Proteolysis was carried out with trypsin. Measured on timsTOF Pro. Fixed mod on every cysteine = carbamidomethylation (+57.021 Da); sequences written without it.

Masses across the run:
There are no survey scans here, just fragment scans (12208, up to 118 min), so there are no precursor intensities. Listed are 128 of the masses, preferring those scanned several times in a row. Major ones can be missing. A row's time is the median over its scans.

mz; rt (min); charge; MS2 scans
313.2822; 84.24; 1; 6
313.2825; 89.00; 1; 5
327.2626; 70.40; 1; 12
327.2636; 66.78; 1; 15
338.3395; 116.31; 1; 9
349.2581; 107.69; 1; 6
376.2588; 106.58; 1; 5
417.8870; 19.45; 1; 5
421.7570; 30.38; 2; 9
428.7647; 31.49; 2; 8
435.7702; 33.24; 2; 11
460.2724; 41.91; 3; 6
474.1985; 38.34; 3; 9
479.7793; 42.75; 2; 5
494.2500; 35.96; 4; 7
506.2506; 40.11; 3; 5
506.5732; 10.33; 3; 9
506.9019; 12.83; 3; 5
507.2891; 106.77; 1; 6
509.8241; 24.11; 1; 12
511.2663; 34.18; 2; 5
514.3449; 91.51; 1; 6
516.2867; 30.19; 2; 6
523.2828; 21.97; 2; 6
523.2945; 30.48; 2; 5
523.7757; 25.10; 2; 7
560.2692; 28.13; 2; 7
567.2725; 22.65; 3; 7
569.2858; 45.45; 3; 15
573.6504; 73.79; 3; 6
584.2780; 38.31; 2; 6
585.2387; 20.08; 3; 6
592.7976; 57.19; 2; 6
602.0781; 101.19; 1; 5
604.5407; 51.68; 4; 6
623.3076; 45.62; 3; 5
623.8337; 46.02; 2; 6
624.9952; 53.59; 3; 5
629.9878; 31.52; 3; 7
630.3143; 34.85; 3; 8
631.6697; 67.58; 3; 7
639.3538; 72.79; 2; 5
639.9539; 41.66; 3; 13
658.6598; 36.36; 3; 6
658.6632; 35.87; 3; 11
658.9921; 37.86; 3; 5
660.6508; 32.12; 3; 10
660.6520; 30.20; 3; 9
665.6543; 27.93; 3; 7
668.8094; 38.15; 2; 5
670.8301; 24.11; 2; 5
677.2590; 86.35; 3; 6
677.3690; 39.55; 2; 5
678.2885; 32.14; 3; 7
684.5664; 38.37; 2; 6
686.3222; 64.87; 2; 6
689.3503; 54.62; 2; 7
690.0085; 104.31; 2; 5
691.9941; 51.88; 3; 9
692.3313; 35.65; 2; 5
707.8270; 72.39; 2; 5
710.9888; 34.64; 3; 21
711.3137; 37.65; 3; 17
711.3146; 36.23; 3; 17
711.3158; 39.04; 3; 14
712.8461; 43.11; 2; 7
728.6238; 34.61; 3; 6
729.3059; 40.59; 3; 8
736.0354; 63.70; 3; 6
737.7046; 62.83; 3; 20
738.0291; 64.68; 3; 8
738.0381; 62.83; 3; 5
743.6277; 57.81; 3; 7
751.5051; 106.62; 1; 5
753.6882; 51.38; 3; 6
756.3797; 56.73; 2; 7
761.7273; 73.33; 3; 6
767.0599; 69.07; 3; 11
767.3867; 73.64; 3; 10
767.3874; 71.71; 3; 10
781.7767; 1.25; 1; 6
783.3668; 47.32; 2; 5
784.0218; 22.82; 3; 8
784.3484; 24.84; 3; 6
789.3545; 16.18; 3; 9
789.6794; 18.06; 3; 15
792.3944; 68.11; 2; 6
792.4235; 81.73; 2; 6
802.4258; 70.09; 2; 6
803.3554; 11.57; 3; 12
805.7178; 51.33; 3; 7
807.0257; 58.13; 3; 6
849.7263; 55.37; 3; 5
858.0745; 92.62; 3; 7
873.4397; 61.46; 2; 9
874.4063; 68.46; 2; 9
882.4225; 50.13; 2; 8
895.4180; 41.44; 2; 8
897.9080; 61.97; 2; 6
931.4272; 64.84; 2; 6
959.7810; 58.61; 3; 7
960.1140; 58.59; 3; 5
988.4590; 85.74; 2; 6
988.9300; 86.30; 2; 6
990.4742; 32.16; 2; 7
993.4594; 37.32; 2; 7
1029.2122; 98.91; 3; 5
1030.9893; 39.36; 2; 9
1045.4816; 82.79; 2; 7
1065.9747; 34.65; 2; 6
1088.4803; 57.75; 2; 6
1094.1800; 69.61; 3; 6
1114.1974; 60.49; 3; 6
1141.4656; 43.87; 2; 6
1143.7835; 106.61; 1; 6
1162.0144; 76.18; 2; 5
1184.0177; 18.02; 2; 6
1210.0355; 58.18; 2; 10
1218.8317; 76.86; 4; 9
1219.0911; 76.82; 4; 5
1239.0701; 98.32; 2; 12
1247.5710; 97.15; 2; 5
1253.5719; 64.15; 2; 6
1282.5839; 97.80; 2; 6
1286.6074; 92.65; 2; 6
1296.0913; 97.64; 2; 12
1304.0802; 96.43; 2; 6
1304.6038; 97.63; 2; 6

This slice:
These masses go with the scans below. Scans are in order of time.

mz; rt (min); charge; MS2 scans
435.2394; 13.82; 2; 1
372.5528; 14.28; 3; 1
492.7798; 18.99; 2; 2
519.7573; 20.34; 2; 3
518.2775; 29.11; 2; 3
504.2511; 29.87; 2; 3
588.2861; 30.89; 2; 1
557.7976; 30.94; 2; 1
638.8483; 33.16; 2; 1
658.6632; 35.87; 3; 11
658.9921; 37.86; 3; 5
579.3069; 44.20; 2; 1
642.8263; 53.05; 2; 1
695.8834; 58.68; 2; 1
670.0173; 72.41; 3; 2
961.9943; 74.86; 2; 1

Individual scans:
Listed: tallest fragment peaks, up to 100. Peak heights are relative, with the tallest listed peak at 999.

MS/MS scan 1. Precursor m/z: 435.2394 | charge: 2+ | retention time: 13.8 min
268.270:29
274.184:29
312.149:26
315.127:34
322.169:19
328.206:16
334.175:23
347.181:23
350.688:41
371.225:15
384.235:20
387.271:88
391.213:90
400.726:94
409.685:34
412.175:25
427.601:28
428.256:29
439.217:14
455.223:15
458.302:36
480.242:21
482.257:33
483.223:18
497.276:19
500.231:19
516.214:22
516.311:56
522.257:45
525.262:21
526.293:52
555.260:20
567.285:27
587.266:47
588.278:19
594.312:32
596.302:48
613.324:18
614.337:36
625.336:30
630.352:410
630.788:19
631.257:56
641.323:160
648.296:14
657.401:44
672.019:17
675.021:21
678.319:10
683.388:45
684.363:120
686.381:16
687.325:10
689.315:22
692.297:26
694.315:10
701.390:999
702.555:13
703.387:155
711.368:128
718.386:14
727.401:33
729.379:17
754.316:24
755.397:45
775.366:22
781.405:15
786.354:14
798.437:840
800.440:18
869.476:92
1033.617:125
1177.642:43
Leading candidate: unknown

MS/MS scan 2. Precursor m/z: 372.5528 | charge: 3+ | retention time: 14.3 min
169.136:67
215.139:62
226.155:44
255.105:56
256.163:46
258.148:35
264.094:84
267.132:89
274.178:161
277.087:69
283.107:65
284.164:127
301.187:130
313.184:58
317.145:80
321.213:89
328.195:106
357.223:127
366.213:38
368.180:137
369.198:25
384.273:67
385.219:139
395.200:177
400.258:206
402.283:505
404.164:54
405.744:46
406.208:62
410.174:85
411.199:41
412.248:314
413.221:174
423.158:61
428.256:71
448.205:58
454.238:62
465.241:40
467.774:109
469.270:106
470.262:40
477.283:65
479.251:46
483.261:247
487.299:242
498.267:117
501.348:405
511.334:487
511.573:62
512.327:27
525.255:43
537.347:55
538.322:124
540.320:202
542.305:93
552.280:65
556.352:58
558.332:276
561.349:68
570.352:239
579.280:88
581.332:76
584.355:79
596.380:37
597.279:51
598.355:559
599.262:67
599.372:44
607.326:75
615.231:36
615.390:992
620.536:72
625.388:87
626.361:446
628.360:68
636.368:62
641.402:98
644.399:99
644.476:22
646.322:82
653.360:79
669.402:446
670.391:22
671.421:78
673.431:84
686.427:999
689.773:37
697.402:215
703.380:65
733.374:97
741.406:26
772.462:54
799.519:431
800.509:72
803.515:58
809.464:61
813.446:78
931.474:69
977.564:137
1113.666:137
Leading candidate: QSTIANVVRK
Confidence in the match: high
Ions assigned: 686.43: y6, 615.39: y5, 402.28: y3, 669.40: y6-NH3, 799.52: y7, 501.35: y4, 558.33: prec²⁺, 483.26: b5-H2O, 400.26: y7²⁺, 317.15: b3, 813.45: b8, 384.27: y3-H2O, 313.18: int(NVV)

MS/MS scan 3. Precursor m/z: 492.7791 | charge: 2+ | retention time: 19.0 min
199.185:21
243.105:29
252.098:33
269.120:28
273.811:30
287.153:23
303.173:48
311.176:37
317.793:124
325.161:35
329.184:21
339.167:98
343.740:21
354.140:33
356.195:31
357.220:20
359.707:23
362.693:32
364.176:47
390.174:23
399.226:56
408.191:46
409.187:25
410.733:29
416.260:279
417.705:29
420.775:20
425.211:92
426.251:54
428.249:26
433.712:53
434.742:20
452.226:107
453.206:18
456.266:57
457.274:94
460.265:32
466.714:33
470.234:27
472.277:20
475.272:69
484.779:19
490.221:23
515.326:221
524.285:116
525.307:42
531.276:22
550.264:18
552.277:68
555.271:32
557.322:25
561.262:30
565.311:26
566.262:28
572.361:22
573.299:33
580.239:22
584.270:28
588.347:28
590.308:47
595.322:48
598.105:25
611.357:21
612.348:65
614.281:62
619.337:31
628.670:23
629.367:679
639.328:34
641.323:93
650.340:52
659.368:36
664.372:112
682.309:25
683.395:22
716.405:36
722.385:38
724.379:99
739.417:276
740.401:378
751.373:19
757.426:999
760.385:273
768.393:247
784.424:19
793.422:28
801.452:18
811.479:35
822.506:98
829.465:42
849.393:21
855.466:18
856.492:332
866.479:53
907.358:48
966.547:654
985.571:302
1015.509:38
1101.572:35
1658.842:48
Leading candidate: QVQNVLQR
Confidence in the match: high
Ions assigned: 757.43: y6, 629.37: y5, 740.40: y6-NH3, 856.49: y7, 416.26: y3, 515.33: y4, 664.37: b6-H2O, 452.23: b4-H2O, 339.17: b3-NH3, 552.28: b5-NH3, 612.35: y5-NH3, 399.23: y3-NH3, 303.17: y2, 356.20: b3, 243.11: int(QN), 793.42: b7-NH3, 470.23: b4, 453.21: b4-NH3

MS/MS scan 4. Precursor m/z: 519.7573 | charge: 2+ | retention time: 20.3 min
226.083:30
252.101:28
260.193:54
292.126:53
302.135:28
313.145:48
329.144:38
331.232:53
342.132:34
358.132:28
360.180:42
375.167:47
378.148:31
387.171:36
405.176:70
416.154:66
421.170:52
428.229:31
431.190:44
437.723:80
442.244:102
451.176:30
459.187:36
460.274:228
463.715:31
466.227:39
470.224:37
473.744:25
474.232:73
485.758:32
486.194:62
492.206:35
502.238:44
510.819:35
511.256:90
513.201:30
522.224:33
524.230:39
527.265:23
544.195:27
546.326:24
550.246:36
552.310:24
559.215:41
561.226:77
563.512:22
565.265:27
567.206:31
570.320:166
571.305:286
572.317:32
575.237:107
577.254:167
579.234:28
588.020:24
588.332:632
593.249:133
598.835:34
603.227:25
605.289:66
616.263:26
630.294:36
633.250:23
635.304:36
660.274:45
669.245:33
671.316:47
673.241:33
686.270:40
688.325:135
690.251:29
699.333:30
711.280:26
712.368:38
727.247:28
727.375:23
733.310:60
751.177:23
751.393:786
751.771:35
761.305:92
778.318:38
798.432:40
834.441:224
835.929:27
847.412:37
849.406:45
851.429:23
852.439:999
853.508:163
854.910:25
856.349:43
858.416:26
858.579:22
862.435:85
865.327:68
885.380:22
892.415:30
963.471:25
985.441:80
Leading candidate: GETYQEALK
Confidence in the match: high
Ions assigned: 852.44: y7, 751.39: y6, 588.33: y5, 571.31: y5-NH3, 460.27: y4, 570.32: y5-H2O, 761.31: b7-H2O, 561.23: b5-H2O, 260.19: y2, 292.13: int(YQ), 331.23: y3, 421.17: int(YQE), 329.14: int(QEA), 492.21: int(YQEA), 451.18: b4, 579.23: b5, 963.47: y8-H2O

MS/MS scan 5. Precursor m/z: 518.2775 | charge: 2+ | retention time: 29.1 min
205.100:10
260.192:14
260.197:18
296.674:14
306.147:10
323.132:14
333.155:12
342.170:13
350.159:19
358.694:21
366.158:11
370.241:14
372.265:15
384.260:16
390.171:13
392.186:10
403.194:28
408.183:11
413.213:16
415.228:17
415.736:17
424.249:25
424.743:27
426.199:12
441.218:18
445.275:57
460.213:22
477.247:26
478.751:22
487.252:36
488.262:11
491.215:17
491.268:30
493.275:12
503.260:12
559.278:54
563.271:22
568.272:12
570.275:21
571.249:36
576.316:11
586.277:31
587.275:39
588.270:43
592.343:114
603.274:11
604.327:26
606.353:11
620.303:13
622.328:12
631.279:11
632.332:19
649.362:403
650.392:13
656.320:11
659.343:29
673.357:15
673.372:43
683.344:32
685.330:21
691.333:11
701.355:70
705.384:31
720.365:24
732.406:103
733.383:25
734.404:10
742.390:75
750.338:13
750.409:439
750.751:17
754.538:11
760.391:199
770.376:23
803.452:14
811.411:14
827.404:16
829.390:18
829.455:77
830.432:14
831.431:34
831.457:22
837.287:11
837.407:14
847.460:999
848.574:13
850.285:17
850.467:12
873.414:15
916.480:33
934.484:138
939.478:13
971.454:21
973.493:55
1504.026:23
Leading candidate: TSPTGFGQLK
Confidence in the match: high
Ions assigned: 847.46: y8, 750.41: y7, 649.36: y6, 934.48: y9, 592.34: y5, 732.41: y7-H2O, 829.46: y8-H2O, 445.28: y4, 588.27: int(PTGFGQ), 916.48: y9-H2O, 403.19: int(PTGF), 733.38: y7-NH3, 460.21: int(PTGFG), 632.33: y6-NH3, 260.20: y2, 415.23: y8-H2O²⁺, 296.67: y5²⁺, 830.43: y8-NH3, 370.24: y3-H2O, 426.20: b5-H2O, 333.16: int(FGQ)

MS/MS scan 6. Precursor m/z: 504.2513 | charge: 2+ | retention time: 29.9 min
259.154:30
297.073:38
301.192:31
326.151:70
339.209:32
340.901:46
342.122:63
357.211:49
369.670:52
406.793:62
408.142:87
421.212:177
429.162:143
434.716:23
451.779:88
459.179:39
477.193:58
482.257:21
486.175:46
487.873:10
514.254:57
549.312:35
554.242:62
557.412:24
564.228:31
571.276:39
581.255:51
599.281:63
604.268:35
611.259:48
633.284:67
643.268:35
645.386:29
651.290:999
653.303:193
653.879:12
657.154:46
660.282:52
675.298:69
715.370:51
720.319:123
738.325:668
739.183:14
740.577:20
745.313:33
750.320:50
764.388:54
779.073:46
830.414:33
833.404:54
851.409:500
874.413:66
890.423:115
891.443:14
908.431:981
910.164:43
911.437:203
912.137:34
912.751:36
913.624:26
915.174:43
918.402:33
Leading candidate: VGLSPDEYK
Confidence in the match: high
Ions assigned: 651.29: y5, 908.43: y8, 738.33: y6, 851.41: y7, 429.16: int(SPDE), 720.32: y6-H2O, 890.42: y8-H2O, 326.15: y5²⁺, 633.28: y5-H2O, 554.24: y4, 833.40: y7-H2O, 369.67: y6²⁺, 357.21: b4

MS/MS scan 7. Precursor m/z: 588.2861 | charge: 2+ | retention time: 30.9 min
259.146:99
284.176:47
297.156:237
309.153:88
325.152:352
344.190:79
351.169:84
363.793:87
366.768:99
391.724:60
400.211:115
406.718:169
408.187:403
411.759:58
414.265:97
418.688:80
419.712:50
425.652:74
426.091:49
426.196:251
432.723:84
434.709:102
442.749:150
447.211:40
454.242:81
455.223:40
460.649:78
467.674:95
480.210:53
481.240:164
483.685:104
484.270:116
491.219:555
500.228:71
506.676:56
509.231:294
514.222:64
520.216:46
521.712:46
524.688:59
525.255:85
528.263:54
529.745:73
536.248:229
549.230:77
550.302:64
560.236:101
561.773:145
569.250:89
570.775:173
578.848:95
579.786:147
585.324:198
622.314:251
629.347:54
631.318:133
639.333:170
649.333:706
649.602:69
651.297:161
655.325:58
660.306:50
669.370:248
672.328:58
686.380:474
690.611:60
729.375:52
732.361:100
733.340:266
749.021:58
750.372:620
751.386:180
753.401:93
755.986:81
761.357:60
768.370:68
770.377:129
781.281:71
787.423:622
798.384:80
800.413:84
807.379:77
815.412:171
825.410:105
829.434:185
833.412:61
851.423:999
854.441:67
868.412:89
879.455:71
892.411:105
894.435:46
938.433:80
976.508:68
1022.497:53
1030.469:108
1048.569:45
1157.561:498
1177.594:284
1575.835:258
Leading candidate: AN[-17.0265]GVTTLQGM[+15.9949]GK
Confidence in the match: medium
Ions assigned: 851.42: y8, 649.33: y6, 787.42: y8-CH4SO, 750.37: y7, 686.38: y7-CH4SO, 408.19: y4, 325.15: b4, 509.23: b6-H2O, 622.31: b7-H2O, 426.20: b5, 297.16: a4, 536.25: y5, 579.79: prec-NH3²⁺, 825.41: b9, 732.36: y7-H2O, 351.17: y3, 344.19: y4-CH4SO, 833.41: y8-H2O

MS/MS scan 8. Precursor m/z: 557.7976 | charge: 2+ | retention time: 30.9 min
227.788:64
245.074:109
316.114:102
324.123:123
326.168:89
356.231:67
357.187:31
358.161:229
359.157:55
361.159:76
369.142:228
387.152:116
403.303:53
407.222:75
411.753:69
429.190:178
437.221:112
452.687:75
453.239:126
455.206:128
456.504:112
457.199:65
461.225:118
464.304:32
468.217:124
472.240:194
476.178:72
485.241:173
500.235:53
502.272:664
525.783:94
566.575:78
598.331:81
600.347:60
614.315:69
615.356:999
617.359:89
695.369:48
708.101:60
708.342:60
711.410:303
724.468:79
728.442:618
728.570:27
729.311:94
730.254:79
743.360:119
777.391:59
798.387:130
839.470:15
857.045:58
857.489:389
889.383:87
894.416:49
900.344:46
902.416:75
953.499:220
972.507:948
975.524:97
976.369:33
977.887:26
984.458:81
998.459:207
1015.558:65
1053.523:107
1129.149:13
Leading candidate: AADELLQQAR
Confidence in the match: high
Ions assigned: 615.36: y5, 972.51: y8, 502.27: y4, 728.44: y6, 857.49: y7, 711.41: y6-NH3, 358.16: int(DEL), 369.14: b4-H2O, 472.24: a5, 485.24: y4-NH3, 387.15: b4, 316.11: int(ADE), 598.33: y5-NH3, 359.16: a4, 500.24: b5, 357.19: y3-NH3, 839.47: y7-H2O

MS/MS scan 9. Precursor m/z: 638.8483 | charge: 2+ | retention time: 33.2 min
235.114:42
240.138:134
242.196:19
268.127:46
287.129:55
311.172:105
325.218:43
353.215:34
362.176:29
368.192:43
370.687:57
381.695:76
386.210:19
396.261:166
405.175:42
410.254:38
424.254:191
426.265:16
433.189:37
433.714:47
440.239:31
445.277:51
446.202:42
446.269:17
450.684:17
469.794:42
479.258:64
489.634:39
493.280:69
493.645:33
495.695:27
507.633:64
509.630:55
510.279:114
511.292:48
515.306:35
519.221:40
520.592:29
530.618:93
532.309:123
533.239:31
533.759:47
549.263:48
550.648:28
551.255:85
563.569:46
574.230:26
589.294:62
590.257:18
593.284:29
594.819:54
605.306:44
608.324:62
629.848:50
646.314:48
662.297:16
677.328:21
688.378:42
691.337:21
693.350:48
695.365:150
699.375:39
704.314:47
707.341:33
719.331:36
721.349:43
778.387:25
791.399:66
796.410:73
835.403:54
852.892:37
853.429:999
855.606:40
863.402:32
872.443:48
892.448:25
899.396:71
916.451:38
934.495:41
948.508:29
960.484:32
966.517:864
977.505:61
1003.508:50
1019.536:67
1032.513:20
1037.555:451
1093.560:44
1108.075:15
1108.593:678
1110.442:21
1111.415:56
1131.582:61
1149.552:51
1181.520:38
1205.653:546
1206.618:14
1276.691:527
Leading candidate: APAAIGTYSQAVK
Confidence in the match: high
Ions assigned: 853.43: y8, 966.52: y9, 1108.59: y11, 1205.65: y12, 1276.69: prec, 1037.56: y10, 424.25: b5, 396.26: a5, 695.37: y6, 240.14: b3, 532.31: y5, 510.28: y10-H2O²⁺, 311.17: b4, 796.41: y7, 1019.54: y10-H2O, 594.82: y12-NH3²⁺, 445.28: y4, 629.85: prec-H2O²⁺, 353.22: int(PAAI), 960.48: b10, 948.51: y9-H2O

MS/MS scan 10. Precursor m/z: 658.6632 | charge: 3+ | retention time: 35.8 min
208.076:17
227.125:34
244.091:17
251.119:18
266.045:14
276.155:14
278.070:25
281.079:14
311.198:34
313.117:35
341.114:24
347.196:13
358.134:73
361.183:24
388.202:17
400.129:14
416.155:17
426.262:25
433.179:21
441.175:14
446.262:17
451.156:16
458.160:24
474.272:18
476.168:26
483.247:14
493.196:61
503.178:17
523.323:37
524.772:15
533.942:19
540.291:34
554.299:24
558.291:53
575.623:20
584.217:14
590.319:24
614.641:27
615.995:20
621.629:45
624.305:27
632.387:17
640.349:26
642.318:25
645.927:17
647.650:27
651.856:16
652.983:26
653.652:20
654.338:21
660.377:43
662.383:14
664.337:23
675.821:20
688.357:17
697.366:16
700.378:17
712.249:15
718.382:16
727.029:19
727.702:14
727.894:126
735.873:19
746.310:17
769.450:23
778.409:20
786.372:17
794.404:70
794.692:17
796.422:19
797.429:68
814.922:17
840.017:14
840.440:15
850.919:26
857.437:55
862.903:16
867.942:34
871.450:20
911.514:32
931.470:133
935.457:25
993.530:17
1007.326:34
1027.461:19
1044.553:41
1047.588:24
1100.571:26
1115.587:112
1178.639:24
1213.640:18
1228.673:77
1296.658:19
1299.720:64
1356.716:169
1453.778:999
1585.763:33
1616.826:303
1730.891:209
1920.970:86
Leading candidate: DQNYPGAIAIHHPNVAEK
Confidence in the match: high
Ions assigned: 1453.78: y14, 1616.83: y15, 1730.89: y16, 1356.72: y13, 931.47: y8, 1115.59: y10, 1228.67: y11, 358.13: b3, 794.40: y7, 1299.72: y12, 857.44: y16-NH3²⁺, 558.29: y10²⁺, 1044.55: y9, 523.32: int(PGAIAI), 652.98: prec-NH3³⁺, 341.11: b3-NH3, 244.09: b2, 446.26: y4, 746.31: b7, 503.18: b4-H2O, 718.38: y14-H2O²⁺, 276.16: y2, 347.20: y3

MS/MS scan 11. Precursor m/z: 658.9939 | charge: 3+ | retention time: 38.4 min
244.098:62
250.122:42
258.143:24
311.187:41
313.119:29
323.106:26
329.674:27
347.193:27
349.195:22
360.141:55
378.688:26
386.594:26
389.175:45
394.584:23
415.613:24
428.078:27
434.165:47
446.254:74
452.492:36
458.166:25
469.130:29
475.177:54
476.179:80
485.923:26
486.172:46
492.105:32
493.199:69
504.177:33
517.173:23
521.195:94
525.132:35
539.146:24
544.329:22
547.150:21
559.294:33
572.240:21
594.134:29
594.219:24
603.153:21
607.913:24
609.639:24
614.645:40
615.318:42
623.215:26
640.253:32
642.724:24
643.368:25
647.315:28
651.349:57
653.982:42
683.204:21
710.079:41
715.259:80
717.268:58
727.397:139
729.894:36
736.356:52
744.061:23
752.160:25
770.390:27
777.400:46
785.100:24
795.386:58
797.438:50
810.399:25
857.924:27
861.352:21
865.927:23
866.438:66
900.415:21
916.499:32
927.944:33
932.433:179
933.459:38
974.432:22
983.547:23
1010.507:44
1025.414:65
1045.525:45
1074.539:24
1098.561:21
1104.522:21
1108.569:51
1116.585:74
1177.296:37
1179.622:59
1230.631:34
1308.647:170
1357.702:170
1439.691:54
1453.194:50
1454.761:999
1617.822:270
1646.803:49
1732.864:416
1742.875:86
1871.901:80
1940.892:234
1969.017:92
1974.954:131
Relative to scan 10, the neutral mass is about 0.99 Da heavier. The peaks in common include scan 10's y3 and y4. Shifted by that mass: scan 10's y7 to 795.39, y9 to 1045.53, y10 to 1116.59, y13 to 1357.70, y14 to 1454.76.
Leading candidate: DQNYPGAIAIHHPN[+0.9840]VAEK
Confidence in the match: high
Ions assigned: 1454.76: y14, 1617.82: y15, 932.43: y8, 1357.70: y13, 1974.95: prec, 521.20: b4, 1116.59: y10, 446.25: y4, 493.20: a4, 866.44: y16²⁺, 795.39: y7, 777.40: y7-H2O, 389.18: int(YPGA), 1045.53: y9, 615.32: y11²⁺, 504.18: b4-NH3, 329.67: y6²⁺, 857.92: y16-NH3²⁺, 347.19: y3, 258.14: y2-H2O, 1098.56: y10-H2O

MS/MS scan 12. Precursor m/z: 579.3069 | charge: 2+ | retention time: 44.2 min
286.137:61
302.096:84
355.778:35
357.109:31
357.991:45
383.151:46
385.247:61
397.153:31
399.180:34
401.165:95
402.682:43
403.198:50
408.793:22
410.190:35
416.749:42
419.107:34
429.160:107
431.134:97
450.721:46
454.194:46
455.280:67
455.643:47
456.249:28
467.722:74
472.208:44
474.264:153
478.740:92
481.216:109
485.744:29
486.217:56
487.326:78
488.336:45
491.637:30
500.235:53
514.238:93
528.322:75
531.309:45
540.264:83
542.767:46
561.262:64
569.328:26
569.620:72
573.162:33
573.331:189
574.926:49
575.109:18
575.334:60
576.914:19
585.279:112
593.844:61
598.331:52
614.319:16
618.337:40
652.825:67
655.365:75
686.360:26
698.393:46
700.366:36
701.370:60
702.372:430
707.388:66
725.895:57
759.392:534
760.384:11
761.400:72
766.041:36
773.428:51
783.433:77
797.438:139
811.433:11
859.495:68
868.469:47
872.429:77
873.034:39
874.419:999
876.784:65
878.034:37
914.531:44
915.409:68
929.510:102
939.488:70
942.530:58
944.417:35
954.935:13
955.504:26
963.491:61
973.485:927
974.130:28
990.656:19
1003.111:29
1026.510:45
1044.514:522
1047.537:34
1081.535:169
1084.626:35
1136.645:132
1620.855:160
Leading candidate: IAVDGEVLEGR
Confidence in the match: high
Ions assigned: 874.42: y8, 973.49: y9, 759.39: y7, 1044.51: y10, 702.37: y6, 573.33: y5, 474.26: y4, 797.44: b8, 585.28: b6, 401.17: int(VDGE), 478.74: y9-NH3²⁺, 302.10: int(DGE), 286.14: int(AVD), 1026.51: y10-H2O, 456.25: y4-H2O

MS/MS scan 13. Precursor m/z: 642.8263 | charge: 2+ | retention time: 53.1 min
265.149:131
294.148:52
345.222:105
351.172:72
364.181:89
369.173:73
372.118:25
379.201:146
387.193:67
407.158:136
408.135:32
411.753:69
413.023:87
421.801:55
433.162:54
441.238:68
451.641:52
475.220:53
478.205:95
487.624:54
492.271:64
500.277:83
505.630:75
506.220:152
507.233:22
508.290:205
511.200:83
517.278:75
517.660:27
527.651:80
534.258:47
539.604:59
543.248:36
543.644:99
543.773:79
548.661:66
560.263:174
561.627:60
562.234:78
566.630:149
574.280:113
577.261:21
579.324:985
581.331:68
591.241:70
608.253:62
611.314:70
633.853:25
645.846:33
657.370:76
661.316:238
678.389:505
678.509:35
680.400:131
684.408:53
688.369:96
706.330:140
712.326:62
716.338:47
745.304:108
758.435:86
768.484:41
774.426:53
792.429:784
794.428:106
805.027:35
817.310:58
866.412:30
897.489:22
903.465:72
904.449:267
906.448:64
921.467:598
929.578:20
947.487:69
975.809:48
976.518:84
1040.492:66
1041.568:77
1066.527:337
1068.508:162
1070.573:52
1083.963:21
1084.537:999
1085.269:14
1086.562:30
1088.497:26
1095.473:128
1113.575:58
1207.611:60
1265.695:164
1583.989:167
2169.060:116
Leading candidate: SIYENVAYGLR
Confidence in the match: high
Ions assigned: 1084.54: y9, 579.32: y5, 792.43: y7, 921.47: y8, 678.39: y6, 1066.53: y9-H2O, 904.45: y8-NH3, 508.29: y4, 506.22: int(YENV), 706.33: b6, 345.22: y3, 364.18: b3, 903.47: y8-H2O, 475.22: b4-H2O, 534.26: y9-NH3²⁺

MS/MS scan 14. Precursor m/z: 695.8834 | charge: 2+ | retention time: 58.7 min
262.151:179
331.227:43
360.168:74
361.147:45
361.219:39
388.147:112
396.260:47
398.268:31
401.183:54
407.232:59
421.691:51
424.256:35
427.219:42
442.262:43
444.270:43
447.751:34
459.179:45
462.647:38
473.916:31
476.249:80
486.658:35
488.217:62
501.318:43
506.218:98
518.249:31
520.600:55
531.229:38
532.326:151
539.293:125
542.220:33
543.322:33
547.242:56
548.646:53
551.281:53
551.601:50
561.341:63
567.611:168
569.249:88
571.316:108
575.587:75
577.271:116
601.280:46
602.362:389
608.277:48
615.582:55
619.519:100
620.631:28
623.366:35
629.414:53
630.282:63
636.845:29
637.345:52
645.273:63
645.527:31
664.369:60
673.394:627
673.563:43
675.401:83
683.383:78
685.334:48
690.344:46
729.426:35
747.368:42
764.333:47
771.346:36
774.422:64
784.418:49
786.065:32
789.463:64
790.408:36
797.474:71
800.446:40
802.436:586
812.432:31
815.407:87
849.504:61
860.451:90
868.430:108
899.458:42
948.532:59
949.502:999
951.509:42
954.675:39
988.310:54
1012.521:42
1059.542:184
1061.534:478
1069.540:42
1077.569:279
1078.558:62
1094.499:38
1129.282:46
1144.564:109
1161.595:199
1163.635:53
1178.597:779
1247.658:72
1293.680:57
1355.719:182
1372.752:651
Leading candidate: VLTQFEAAGLVSR
Confidence in the match: high
Ions assigned: 949.50: y9, 1178.60: y11, 673.39: y7, 802.44: y8, 602.36: y6, 1077.57: y10, 1161.60: y11-NH3, 1059.54: y10-H2O, 262.15: y2, 539.29: y10²⁺, 571.32: b5-H2O, 860.45: b8, 637.35: y12-H2O²⁺, 784.42: y8-H2O, 442.26: b4, 899.46: b9-H2O, 361.22: y3, 424.26: b4-H2O

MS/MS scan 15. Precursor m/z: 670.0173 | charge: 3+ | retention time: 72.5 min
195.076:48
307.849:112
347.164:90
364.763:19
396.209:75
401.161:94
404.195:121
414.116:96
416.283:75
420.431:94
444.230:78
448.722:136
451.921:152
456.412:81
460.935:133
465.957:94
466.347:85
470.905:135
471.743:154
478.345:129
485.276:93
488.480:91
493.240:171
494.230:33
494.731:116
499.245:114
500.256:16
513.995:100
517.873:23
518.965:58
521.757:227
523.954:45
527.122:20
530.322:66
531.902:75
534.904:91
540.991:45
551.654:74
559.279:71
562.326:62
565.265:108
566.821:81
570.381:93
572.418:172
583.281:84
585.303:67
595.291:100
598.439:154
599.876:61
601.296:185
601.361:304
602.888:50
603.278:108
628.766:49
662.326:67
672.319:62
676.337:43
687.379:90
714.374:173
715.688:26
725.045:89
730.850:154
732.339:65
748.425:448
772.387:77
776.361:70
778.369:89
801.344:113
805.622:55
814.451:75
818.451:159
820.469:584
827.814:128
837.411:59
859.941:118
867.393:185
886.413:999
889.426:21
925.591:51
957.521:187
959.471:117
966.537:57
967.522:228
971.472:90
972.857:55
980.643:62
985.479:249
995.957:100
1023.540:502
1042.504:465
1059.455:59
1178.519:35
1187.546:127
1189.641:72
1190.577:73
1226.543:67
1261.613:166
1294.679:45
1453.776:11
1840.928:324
Leading candidate: KNATADIGDVGFAFANVAVK
Confidence in the match: high
Ions assigned: 886.41: b9, 1023.54: y10, 1042.50: b11, 748.43: y7, 601.36: y6, 985.48: b10, 521.76: b11²⁺, 601.30: b6, 714.37: b7, 493.24: b10²⁺, 730.85: b15-H2O²⁺, 595.29: b12²⁺, 401.16: int(DIGD), 583.28: b6-H2O, 416.28: y4, 530.32: y5, 837.41: b17-H2O²⁺, 966.54: y9, 1294.68: y13

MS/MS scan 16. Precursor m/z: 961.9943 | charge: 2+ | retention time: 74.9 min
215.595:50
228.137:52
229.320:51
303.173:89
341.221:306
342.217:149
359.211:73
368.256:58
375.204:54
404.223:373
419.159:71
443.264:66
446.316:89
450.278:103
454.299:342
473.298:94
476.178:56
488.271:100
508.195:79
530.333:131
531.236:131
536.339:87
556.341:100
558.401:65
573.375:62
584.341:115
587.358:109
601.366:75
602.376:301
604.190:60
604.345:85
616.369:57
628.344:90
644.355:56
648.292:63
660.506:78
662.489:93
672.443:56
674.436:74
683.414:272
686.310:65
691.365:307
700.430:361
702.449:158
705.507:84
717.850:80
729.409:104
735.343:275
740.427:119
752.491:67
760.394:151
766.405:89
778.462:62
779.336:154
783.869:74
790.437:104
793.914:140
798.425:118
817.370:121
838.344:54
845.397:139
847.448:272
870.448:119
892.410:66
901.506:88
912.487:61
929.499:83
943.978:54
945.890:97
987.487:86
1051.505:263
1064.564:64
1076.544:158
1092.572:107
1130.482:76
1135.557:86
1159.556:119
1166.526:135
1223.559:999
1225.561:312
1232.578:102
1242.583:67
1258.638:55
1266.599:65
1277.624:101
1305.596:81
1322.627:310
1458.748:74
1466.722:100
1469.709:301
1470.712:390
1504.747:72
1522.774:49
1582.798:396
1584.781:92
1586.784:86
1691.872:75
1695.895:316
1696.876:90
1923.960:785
Leading candidate: NIILFVGDGM[+15.9949]GVSTVTAGR
Confidence in the match: high
Ions assigned: 1223.56: y13, 1582.80: y16, 1470.71: y15+i, 404.22: y4, 700.43: b6, 454.30: b4, 1695.90: y17, 1322.63: y14, 691.37: y7, 341.22: b3, 1469.71: y15, 735.34: y15²⁺, 683.41: b6-NH3, 847.45: y9, 1051.51: y11, 1076.54: b10, 1166.53: y12, 740.43: b7-NH3, 1159.56: y13-CH4SO, 584.34: b5-NH3, 790.44: y8, 303.17: y3, 901.51: a9, 604.35: y6, 929.50: b9, 1305.60: y14-NH3, 1691.87: b17, 601.37: b5, 573.38: a5, 912.49: b9-NH3, 672.44: a6, 228.14: b2

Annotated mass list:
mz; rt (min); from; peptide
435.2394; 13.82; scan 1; no label
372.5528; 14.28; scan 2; QSTIANVVRK
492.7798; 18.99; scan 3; QVQNVLQR
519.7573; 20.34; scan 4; GETYQEALK
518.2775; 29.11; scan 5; TSPTGFGQLK
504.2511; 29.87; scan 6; VGLSPDEYK
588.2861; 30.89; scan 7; AN[-17.0265]GVTTLQGM[+15.9949]GK (uncertain)
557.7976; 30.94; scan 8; AADELLQQAR
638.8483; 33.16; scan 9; APAAIGTYSQAVK
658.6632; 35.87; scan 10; DQNYPGAIAIHHPNVAEK
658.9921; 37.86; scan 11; DQNYPGAIAIHHPN[+0.9840]VAEK
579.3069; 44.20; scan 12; IAVDGEVLEGR
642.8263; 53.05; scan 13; SIYENVAYGLR
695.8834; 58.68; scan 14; VLTQFEAAGLVSR
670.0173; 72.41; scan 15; KNATADIGDVGFAFANVAVK
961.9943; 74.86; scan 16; NIILFVGDGM[+15.9949]GVSTVTAGR